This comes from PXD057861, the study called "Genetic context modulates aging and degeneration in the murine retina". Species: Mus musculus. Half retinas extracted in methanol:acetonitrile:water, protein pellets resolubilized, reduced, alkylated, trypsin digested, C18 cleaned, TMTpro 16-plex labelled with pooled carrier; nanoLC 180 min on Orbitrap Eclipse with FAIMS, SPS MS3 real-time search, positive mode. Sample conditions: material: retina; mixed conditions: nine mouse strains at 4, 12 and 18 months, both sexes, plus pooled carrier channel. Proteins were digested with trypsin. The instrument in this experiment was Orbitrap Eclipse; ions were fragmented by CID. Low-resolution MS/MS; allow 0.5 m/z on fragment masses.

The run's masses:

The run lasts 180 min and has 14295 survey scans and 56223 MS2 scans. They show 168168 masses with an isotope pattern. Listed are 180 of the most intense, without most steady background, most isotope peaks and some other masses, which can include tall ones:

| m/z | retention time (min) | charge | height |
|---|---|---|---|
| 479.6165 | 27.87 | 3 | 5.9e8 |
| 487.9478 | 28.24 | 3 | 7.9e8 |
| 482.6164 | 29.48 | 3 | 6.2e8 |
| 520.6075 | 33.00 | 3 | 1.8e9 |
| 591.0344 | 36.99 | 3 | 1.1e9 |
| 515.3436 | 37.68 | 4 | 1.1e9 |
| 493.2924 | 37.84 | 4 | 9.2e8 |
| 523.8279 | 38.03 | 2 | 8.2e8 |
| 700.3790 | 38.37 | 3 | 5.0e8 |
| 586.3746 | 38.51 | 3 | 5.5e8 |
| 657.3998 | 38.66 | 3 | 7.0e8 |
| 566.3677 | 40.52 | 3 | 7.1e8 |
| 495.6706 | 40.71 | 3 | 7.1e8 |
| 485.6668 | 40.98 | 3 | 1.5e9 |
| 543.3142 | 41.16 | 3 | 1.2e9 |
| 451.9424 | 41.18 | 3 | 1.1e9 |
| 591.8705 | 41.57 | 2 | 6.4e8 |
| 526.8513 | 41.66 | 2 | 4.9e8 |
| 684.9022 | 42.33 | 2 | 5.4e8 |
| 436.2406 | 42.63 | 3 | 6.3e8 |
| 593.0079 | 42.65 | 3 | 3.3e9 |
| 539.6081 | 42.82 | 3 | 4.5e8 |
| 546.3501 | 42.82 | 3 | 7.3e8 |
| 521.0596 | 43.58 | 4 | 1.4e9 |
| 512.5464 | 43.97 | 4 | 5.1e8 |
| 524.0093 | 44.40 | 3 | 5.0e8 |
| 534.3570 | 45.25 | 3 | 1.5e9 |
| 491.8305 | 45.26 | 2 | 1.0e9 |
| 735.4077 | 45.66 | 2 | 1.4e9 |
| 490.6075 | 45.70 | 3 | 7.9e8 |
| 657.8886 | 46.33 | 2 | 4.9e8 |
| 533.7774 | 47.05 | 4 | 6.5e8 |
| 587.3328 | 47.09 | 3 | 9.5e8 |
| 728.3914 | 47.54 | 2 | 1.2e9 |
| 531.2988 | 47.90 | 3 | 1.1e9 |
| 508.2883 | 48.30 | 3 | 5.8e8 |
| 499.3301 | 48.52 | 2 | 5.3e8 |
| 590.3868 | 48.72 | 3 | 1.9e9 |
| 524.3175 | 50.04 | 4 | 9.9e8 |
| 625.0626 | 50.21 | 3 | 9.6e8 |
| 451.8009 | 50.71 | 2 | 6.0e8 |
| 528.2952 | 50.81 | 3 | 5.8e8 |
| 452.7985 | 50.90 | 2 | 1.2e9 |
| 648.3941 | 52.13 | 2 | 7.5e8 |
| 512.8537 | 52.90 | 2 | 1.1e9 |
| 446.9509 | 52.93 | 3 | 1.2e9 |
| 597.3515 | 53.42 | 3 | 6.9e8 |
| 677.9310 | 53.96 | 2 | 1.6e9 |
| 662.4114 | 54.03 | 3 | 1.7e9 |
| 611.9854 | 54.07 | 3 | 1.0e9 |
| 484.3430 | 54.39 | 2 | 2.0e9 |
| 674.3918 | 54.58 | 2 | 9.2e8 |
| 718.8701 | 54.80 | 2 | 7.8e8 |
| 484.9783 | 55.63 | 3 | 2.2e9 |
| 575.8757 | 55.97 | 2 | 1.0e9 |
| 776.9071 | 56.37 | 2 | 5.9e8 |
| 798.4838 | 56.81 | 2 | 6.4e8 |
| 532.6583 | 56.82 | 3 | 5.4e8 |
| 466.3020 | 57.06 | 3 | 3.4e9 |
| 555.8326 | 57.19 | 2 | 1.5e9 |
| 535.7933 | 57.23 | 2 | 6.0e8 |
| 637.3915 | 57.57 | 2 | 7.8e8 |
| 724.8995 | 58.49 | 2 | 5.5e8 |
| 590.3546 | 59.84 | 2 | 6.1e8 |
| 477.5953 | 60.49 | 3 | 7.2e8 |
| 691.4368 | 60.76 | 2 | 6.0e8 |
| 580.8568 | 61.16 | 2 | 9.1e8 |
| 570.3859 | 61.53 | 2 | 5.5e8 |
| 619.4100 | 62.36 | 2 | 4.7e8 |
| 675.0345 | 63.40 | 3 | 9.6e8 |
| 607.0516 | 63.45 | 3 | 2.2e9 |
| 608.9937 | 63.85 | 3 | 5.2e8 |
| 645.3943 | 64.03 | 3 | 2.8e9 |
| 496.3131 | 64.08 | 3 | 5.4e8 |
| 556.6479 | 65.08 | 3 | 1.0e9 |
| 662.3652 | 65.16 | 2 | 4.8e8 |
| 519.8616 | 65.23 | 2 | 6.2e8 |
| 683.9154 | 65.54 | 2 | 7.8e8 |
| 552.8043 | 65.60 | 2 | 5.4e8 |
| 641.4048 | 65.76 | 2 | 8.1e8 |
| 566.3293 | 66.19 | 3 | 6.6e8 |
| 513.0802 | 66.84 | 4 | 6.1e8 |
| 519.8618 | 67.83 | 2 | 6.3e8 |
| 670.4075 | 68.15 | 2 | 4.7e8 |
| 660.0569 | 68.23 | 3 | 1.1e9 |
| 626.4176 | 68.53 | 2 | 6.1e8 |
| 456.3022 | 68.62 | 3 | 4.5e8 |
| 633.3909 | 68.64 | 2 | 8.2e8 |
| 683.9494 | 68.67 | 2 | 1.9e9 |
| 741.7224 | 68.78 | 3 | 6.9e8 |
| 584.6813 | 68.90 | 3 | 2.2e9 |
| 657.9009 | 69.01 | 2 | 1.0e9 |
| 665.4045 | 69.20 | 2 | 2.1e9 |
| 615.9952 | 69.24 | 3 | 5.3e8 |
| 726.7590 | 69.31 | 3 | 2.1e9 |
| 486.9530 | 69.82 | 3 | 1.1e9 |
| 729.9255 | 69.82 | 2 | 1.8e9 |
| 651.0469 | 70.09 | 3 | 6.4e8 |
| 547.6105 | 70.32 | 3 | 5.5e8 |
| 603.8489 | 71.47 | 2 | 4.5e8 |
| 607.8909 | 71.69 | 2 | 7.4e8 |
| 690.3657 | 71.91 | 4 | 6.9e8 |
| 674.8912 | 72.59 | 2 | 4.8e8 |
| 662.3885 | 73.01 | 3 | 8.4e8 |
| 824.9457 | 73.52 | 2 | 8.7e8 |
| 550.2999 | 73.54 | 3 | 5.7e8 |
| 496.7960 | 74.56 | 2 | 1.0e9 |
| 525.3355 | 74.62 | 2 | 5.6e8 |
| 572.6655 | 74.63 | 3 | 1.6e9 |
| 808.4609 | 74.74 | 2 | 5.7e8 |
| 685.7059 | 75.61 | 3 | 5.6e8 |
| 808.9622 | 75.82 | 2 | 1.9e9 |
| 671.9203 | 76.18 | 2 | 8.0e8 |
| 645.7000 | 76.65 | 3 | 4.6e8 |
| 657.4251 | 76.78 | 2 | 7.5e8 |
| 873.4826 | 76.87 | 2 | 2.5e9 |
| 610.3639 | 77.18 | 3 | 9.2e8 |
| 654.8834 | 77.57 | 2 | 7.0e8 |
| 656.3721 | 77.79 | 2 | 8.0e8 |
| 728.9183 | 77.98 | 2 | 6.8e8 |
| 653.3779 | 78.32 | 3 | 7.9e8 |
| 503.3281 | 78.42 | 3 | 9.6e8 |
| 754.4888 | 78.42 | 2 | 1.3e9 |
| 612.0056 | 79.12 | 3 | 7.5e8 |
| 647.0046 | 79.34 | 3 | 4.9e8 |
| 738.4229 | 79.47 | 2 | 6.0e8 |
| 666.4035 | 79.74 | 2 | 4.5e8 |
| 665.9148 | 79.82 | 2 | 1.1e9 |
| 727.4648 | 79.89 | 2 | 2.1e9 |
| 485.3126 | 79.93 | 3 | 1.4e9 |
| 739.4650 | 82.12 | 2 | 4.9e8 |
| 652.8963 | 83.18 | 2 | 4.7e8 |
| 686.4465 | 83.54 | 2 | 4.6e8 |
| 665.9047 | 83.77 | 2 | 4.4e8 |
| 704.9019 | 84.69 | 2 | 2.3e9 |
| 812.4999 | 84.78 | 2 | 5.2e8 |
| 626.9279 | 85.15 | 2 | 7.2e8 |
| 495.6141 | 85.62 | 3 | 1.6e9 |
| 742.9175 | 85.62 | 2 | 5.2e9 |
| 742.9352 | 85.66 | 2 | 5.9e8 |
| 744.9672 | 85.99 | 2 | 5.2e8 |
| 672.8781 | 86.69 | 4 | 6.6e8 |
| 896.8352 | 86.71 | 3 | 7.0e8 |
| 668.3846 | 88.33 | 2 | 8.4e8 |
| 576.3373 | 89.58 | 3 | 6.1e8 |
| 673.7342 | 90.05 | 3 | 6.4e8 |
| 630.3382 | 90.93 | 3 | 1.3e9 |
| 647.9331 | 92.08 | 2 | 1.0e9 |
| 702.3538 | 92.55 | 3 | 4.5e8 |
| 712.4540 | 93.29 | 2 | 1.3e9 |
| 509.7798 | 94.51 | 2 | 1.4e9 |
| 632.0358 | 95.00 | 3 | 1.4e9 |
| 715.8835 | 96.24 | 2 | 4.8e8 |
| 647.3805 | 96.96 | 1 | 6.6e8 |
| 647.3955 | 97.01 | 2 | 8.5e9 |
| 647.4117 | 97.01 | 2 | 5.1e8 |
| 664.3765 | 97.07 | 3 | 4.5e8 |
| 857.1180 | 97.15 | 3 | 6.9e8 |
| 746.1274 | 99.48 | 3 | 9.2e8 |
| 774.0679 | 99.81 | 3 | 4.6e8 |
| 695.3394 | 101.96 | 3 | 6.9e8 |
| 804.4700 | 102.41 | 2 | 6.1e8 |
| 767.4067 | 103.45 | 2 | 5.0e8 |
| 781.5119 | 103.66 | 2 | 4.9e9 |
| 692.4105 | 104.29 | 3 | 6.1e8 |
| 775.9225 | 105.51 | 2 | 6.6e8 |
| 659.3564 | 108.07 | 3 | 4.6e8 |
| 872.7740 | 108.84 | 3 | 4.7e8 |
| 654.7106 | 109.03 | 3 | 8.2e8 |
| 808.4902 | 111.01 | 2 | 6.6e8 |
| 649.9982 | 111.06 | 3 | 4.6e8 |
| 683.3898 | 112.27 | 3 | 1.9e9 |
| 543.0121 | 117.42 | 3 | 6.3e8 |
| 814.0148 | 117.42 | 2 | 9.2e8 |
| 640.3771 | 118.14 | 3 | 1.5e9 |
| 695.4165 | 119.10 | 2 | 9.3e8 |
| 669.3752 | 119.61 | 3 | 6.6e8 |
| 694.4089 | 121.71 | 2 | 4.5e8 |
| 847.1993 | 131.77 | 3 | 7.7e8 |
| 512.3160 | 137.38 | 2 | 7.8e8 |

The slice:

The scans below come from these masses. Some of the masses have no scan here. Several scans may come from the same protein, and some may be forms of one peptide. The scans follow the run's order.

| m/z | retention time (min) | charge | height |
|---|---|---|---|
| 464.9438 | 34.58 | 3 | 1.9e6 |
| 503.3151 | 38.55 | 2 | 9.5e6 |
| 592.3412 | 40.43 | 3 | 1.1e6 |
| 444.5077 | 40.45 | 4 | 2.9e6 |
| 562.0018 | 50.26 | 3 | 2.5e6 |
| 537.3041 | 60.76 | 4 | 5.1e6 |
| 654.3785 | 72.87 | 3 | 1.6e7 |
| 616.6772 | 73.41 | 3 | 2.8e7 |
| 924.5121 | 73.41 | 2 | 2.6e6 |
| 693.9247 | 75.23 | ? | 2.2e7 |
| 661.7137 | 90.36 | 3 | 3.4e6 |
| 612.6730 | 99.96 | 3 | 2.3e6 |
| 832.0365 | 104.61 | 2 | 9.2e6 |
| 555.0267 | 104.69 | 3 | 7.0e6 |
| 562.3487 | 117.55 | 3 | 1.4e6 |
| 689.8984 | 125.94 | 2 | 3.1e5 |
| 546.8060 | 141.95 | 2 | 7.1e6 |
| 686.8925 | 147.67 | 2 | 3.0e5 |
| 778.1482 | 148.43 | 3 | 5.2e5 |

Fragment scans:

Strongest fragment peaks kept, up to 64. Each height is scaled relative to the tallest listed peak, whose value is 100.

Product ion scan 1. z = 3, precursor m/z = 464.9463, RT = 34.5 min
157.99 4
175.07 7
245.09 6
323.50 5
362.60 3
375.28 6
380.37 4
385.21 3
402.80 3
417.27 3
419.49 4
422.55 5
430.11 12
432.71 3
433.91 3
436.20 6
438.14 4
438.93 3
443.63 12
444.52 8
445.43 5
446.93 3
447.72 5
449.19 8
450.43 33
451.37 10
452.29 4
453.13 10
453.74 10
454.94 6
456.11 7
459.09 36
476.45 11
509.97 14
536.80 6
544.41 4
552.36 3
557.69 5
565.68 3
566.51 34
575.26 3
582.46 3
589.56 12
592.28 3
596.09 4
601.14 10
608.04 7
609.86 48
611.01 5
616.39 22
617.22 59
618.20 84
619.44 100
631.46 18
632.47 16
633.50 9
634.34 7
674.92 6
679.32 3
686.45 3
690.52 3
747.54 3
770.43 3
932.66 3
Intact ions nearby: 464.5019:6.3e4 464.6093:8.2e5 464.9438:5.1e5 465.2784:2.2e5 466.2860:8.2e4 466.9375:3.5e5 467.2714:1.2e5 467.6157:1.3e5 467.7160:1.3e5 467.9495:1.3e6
Fragment assignments:
ion	m/z
y3+	375.28
b6-H2O++	450.43
precursor-H2O+++	459.09
y4+	476.45
b7++	509.97
b8++	566.51
y5+	589.56
b9-H2O++	601.14
b9++	609.86
y6+	690.52
y7+	747.54
y9+	932.66
Shortlist: {"[TMTpro]-RGQGTLTLSR": 0.99}

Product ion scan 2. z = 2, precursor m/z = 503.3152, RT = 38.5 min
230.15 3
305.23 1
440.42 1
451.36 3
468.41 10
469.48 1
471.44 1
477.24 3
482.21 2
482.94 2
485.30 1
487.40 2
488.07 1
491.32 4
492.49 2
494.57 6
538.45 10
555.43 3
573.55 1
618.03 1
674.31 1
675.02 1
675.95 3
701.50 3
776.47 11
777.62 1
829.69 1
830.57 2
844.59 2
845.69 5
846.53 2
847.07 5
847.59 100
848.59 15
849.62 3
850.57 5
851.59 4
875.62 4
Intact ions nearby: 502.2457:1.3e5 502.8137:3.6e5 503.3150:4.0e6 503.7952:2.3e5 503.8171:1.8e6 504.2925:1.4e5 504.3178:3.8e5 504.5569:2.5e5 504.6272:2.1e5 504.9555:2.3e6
Fragment assignments: no assignments
Shortlist: not identified

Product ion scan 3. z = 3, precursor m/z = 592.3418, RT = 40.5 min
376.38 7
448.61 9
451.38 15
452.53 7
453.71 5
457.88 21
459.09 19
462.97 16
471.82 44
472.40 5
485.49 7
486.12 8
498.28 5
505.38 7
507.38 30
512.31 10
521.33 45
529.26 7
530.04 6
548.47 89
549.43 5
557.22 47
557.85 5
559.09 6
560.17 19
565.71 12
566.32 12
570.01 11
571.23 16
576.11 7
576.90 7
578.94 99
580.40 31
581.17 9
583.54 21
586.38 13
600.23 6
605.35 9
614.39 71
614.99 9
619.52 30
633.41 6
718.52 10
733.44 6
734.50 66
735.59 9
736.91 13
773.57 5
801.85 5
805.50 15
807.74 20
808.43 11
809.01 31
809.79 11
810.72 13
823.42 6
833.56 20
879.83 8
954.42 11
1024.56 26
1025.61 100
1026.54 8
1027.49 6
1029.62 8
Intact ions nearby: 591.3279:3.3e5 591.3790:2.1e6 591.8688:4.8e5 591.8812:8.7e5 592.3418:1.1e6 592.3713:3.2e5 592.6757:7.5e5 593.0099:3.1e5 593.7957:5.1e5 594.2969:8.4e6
Fragment assignments:
ion	m/z
y1+	451.38
b5-H2O++	462.97
b5++	471.82
b6-H2O++	512.31
b6++	521.33
y7++	529.26
y2+	548.47
y2+ iso1	549.43
b7-H2O++	570.01
b7++	578.94
precursor-H2O+++	586.38
b8-H2O++	605.35
b8++	614.39
y3+	619.52
b3+	718.52
y4+	734.50
y4+ iso1	735.59
b4+	805.50
y5+	833.56
Shortlist: {"[TMTpro]-IYHSHVDAPK[TMTpro]": 0.99}

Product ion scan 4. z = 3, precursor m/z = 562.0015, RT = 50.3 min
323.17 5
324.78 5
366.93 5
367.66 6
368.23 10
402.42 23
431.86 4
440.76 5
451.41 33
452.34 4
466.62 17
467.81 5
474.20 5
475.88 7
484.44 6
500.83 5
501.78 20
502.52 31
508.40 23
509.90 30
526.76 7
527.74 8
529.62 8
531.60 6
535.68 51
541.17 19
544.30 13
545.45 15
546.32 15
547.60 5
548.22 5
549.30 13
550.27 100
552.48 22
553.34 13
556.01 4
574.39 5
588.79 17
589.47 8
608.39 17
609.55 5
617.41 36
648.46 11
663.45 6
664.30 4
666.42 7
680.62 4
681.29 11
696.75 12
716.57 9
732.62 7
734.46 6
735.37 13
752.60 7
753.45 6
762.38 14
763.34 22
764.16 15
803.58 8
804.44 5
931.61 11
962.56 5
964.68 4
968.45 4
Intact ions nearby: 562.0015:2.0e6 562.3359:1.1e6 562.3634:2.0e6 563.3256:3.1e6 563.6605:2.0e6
Fragment assignments:
ion	m/z
b5++	402.42
y1+	451.41
y1+ iso1	452.34
b6++	466.62
y2+	508.40
b7++	509.90
b8-H2O++	529.62
y8++	549.30
b10-H2O++	608.39
b10++	617.41
y4-H2O+	648.46
y4+	666.42
b4+	716.57
b5+	803.58
b5+ iso1	804.44
b6+	931.61
Shortlist: {"[TMTpro]-VIAQSQSGTGK[TMTpro]": 0.99}

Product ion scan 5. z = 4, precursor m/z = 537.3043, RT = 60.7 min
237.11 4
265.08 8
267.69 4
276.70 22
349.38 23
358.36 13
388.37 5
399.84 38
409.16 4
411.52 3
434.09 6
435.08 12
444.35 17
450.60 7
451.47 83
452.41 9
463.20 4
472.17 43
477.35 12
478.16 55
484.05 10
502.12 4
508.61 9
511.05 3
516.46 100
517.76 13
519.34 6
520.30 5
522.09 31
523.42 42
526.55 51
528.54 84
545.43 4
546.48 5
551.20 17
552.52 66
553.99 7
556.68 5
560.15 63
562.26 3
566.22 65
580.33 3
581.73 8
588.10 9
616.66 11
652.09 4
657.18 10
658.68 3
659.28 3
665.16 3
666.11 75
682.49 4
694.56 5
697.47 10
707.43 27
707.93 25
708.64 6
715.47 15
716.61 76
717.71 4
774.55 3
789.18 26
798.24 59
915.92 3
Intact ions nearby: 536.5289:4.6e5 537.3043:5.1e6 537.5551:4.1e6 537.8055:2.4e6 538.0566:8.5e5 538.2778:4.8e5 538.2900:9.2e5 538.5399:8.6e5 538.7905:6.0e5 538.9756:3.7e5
Fragment assignments:
ion	m/z
y3++	358.36
y1+	451.47
y1+ iso1	452.41
b10+++ or y6-H2O++	478.16
b5++	484.05
y2+	552.52
b12+++	566.22
b7++	588.10
b8++	616.66
b9-H2O++	657.18
b9++	666.11
b3+	682.49
y3-H2O+	697.47
b10-H2O++	707.43
y3+	715.47
b10++	716.61
b11-H2O++	789.18
b11++	798.24
Shortlist: {"[TMTpro]-IYTFHAHGVTYTK[TMTpro]": 0.99}

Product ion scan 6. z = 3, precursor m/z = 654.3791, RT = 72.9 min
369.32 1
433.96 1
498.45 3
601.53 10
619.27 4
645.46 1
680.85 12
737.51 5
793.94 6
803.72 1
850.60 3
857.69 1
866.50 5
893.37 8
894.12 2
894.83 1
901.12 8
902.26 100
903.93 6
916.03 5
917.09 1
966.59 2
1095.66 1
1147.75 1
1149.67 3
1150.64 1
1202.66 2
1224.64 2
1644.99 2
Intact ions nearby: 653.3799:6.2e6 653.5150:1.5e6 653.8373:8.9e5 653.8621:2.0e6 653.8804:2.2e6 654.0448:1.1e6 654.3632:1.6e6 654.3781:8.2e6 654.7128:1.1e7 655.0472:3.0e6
Fragment assignments:
ion	m/z
b3++	498.45
y5+	601.53
b6++	680.85
b1+	737.51
b8++	793.94
b9++	850.60
b2+	866.50
y8+	966.59
y9+	1095.66
y10+	1224.64
Shortlist: {"[TMTpro]-K[TMTpro]EESYDLILSR": 0.99}

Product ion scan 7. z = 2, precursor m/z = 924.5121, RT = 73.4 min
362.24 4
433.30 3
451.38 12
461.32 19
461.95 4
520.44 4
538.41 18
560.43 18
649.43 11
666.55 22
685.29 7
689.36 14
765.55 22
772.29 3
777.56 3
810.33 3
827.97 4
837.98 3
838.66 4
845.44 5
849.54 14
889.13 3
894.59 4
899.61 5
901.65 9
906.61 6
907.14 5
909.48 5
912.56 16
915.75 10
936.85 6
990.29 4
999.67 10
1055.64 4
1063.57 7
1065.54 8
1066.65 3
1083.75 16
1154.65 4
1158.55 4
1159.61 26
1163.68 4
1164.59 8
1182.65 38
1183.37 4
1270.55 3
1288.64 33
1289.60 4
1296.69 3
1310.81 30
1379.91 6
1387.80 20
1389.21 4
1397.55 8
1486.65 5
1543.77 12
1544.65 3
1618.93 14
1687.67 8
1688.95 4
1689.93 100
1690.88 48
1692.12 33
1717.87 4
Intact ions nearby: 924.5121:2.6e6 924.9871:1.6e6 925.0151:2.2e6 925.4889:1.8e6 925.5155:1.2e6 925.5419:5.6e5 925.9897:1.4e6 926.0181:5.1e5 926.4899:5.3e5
Fragment assignments:
ion	m/z
b1+	362.24
y1+	451.38
b2+	461.32
y2-H2O+	520.44
y2+	538.41
b3+	560.43
y3-NH3+	649.43
y3+	666.55
b4+	689.36
y4+	765.55
b5+	849.54
y5-H2O+	894.59
y5+	912.56
precursor-H2O++	915.75
y6+	999.67
a7+	1055.64
b7-H2O+	1065.54
b7-H2O+ iso1	1066.65
b7+	1083.75
a8+	1154.65
y7+	1159.61
b8-H2O+	1164.59
b8+	1182.65
y8+	1288.64
y8+ iso1	1289.60
b9+	1310.81
y9+	1387.80
Shortlist: {"[TMTpro]-GVVEC[Carbamidomethyl]SFVQSK[TMTpro]": 0.99}

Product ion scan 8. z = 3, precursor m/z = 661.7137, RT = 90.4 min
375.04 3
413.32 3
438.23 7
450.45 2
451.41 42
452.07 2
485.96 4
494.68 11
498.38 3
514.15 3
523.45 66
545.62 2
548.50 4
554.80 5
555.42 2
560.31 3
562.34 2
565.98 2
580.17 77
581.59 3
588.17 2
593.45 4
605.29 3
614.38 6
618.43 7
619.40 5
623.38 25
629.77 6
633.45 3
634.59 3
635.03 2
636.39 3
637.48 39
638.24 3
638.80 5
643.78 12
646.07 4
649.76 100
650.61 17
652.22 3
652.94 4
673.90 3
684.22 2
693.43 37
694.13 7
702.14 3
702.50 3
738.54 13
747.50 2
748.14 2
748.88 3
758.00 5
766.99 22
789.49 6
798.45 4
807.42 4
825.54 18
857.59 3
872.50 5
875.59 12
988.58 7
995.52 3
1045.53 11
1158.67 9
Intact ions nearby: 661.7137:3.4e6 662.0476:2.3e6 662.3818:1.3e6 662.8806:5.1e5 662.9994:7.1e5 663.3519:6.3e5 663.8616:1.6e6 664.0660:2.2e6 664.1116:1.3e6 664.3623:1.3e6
Fragment assignments:
ion	m/z
y1+	451.41
b6++	494.68
y7++	498.38
b7++	523.45
b8++	580.17
b3+	618.43
b9++	623.38
y3+	637.48
b11-H2O++	693.43
y4+	738.54
b4+	747.50
y5+	825.54
b5+	875.59
b6+	988.58
b7+	1045.53
b8+	1158.67
Shortlist: {"[TMTpro]-ELAEQLGLSTGEK[TMTpro]": 0.99}

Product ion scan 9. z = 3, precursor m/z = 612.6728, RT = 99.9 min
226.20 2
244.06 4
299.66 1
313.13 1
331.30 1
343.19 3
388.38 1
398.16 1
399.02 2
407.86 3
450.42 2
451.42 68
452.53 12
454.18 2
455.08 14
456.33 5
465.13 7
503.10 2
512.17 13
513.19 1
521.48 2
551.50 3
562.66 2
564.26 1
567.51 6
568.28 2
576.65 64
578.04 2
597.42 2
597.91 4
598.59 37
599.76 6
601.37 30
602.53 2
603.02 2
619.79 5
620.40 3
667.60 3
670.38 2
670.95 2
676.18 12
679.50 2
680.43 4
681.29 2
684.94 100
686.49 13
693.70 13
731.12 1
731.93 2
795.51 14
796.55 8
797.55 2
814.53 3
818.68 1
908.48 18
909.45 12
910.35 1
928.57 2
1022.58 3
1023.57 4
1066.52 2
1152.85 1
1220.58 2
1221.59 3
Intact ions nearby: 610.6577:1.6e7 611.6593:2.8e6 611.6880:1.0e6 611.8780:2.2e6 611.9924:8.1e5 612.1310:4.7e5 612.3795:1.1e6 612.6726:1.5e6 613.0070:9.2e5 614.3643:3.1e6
Fragment assignments:
ion	m/z
y3++	343.19
y4++	407.86
y1+	451.42
y1+ iso1	452.53
b5++	455.08
y5++	465.13
b6++	512.17
b2+	551.50
b7-H2O++	567.51
b7++	576.65
y2+	598.59
y2+ iso1	599.76
b8++	619.79
y3-H2O+	667.60
b3+	680.43
b3+ iso1	681.29
b9++	693.70
b4+	795.51
y4+	814.53
b5+	908.48
b5+ iso1	909.45
y5+	928.57
b6+	1022.58
y6-H2O+	1023.57
b8-H2O+	1220.58
Shortlist: {"[TMTpro]-FVEDLNESFK[TMTpro]": 0.99}

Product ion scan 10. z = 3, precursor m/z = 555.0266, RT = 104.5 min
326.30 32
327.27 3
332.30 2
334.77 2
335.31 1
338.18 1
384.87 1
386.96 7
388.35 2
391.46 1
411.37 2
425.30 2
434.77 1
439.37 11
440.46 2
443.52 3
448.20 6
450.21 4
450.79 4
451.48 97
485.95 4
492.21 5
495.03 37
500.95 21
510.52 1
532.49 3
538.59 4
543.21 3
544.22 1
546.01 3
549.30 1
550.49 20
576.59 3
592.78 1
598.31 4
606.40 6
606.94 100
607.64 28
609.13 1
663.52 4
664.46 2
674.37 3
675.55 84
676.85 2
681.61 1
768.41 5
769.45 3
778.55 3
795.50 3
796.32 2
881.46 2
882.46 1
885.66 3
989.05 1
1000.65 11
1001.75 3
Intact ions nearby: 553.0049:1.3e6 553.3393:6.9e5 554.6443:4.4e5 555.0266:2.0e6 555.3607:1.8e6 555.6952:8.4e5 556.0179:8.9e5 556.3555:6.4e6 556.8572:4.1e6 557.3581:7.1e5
Fragment assignments:
ion	m/z
b5++	386.96
b6++	443.52
y1+	451.48
y6-H2O++	485.95
y6++	495.03
b7++	500.95
y2-H2O+	532.49
y2+	550.49
b3+	576.59
b9++	606.94
y3+	663.52
y3+ iso1	664.46
b4+	675.55
y4+	778.55
b6+	885.66
b7+	1000.65
b7+ iso1	1001.75
Shortlist: {"[TMTpro]-TAVVPLDLVK[TMTpro]": 0.99}

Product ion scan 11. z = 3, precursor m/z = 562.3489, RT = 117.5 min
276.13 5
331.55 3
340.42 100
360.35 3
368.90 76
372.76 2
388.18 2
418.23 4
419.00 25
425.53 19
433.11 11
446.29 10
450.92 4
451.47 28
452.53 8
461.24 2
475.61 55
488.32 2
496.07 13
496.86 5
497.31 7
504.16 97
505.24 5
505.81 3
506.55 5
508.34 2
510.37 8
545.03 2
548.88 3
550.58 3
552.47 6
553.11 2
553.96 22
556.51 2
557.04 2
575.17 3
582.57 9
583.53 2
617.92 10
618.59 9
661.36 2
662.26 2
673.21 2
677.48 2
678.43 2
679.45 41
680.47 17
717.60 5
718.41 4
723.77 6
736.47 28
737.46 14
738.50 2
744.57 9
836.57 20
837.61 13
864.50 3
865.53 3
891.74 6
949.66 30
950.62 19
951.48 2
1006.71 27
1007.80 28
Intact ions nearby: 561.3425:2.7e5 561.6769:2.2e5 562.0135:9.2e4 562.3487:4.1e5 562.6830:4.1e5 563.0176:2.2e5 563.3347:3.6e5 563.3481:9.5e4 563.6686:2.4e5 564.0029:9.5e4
Fragment assignments:
ion	m/z
y3++	340.42
y4++	368.90
b5++	419.00
y5++	425.53
y1+	451.47
y1+ iso1	452.53
b6++	475.61
b7++	504.16
y7++	510.37
b9++	617.92
y3+	679.45
y3+ iso1	680.47
y4+	736.47
y4+ iso1	737.46
b5+	836.57
b5+ iso1	837.61
b6+	949.66
b6+ iso1	950.62
b7+	1006.71
Shortlist: {"[TMTpro]-IFTGLIGPMK[TMTpro]": 0.99}

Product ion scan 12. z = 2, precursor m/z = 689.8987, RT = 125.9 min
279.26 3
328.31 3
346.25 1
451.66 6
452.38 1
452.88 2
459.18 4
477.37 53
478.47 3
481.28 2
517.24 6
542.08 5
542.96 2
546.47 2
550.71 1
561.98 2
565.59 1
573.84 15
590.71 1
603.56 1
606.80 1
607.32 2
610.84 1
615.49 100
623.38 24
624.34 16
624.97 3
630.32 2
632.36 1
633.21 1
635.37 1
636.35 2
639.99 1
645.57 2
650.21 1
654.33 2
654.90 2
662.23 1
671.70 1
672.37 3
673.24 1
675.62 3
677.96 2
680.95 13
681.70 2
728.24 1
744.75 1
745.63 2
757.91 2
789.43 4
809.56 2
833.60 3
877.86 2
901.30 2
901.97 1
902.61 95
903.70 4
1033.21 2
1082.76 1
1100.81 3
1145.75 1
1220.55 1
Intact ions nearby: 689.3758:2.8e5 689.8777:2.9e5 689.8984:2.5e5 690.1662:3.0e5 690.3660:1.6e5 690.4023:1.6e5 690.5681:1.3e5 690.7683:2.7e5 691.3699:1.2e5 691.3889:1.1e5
Fragment assignments:
ion	m/z
y2+	279.26
y4+	477.37
y4+ iso1	478.47
b4+	675.62
precursor-H2O++	680.95
b5+	789.43
y7+	833.60
b6+	902.61
b6+ iso1	903.70
b8+	1100.81
Shortlist: {"[TMTpro]-AAVENLPTFL": 0.99}

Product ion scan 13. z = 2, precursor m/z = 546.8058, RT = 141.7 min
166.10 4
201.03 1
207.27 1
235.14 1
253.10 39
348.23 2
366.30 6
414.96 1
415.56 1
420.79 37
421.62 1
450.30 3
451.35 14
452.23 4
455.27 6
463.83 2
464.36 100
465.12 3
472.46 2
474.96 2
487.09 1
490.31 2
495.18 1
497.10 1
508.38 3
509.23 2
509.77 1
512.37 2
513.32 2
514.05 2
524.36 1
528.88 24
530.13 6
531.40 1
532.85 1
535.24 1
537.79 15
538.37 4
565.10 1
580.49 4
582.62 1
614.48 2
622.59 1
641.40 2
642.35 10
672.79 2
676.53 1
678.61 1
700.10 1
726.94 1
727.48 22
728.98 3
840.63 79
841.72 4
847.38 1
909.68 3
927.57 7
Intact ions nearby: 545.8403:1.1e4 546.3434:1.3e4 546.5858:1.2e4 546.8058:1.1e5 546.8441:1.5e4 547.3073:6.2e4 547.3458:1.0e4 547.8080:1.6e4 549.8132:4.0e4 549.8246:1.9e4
Fragment assignments:
ion	m/z
y1+	166.10
y2+	253.10
y3+	366.30
precursor-H2O++	537.79
b3+	580.49
b4+	727.48
b5+	840.63
b5+ iso1	841.72
b6-H2O+	909.68
b6+	927.57
Shortlist: {"[TMTpro]-GFAFISF": 0.98}

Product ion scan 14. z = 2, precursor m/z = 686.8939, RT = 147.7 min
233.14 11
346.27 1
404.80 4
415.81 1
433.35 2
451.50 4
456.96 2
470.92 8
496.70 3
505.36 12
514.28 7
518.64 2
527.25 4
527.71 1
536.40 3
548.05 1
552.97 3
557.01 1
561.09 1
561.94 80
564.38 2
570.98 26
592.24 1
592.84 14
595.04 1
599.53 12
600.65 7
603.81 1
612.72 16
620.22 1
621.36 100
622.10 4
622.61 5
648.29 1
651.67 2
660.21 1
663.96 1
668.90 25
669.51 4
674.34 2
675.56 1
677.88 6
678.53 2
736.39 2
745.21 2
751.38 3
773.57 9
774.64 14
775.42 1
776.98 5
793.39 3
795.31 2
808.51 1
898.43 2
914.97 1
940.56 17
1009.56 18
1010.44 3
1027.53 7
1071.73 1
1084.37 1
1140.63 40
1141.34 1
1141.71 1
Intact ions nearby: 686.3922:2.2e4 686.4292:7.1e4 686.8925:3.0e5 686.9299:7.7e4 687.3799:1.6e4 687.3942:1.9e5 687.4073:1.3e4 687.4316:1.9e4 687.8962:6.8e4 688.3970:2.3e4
Fragment assignments:
ion	m/z
y2+	233.14
y3+	346.27
precursor-H2O++	677.88
b4+	736.39
y7+	751.38
b5+	793.39
y8+	898.43
b6+	940.56
b7-H2O+	1009.56
b7+	1027.53
b8+	1140.63
Shortlist: {"[TMTpro]-GIFNGFSITL": 0.99}

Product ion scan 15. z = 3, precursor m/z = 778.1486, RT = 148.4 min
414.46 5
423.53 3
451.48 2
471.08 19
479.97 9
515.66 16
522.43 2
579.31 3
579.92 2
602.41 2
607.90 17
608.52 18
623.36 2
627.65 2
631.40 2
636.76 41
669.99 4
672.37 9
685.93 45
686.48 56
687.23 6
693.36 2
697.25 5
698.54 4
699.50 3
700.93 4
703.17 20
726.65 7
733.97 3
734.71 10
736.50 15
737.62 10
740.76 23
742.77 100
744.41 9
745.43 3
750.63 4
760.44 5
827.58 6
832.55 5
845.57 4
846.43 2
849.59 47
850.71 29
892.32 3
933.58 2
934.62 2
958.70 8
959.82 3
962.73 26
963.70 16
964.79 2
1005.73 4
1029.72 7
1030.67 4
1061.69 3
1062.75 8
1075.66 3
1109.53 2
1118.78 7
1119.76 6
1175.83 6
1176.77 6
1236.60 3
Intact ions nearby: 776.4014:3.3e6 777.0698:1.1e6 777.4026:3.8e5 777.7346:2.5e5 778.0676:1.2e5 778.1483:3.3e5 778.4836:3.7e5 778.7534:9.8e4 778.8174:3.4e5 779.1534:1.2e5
Fragment assignments: no assignments
Shortlist: no confident match

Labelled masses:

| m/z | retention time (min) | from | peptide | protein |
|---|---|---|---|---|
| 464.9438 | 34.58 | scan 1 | [TMTpro]-RGQGTLTLSR | Flywch1 |
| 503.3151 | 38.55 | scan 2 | unlabelled | - |
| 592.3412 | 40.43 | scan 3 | [TMTpro]-IYHSHVDAPK[TMTpro] | Cp |
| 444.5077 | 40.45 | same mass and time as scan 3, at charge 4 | [TMTpro]-IYHSHVDAPK[TMTpro] | Cp |
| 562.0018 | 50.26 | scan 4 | [TMTpro]-VIAQSQSGTGK[TMTpro] | Eif4a3 |
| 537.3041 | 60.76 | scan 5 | [TMTpro]-IYTFHAHGVTYTK[TMTpro] | Cp |
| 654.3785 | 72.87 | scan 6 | [TMTpro]-K[TMTpro]EESYDLILSR | Gsta4 |
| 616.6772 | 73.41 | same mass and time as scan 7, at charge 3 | [TMTpro]-GVVEC[Carbamidomethyl]SFVQSK[TMTpro] | Mdh2 |
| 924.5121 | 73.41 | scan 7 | [TMTpro]-GVVEC[Carbamidomethyl]SFVQSK[TMTpro] | Mdh2 |
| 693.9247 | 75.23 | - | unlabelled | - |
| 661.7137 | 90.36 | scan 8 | [TMTpro]-ELAEQLGLSTGEK[TMTpro] | Eif3g |
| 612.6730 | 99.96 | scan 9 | [TMTpro]-FVEDLNESFK[TMTpro] | Tmx3 |
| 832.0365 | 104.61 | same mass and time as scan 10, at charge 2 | [TMTpro]-TAVVPLDLVK[TMTpro] | Slc25a3 |
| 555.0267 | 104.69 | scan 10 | [TMTpro]-TAVVPLDLVK[TMTpro] | Slc25a3 |
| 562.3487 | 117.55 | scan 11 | [TMTpro]-IFTGLIGPMK[TMTpro] | Cp |
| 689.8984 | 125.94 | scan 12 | [TMTpro]-AAVENLPTFL | Kpnb1 |
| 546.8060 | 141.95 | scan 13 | [TMTpro]-GFAFISF | Eif3g |
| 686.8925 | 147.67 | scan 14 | [TMTpro]-GIFNGFSITL | Slc25a3 |
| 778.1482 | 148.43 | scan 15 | unlabelled | - |

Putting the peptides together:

- Scans 3, 5 and 11: 3 peptides of Ceruloplasmin (Cp, Q61147). These scans cover residues 116-128, 177-186 and 544-553 of its 1061 residues.
- Scans 8 and 13: 2 peptides of Eukaryotic translation initiation factor 3 subunit G (Eif3g, Q9Z1D1). These scans cover residues 181-193 and 281-287 of its 320 residues.
- Scans 10 and 14: 2 peptides of Solute carrier family 25 member 3 (Slc25a3, Q8VEM8). These scans cover residues 76-85 and 97-106 of its 357 residues.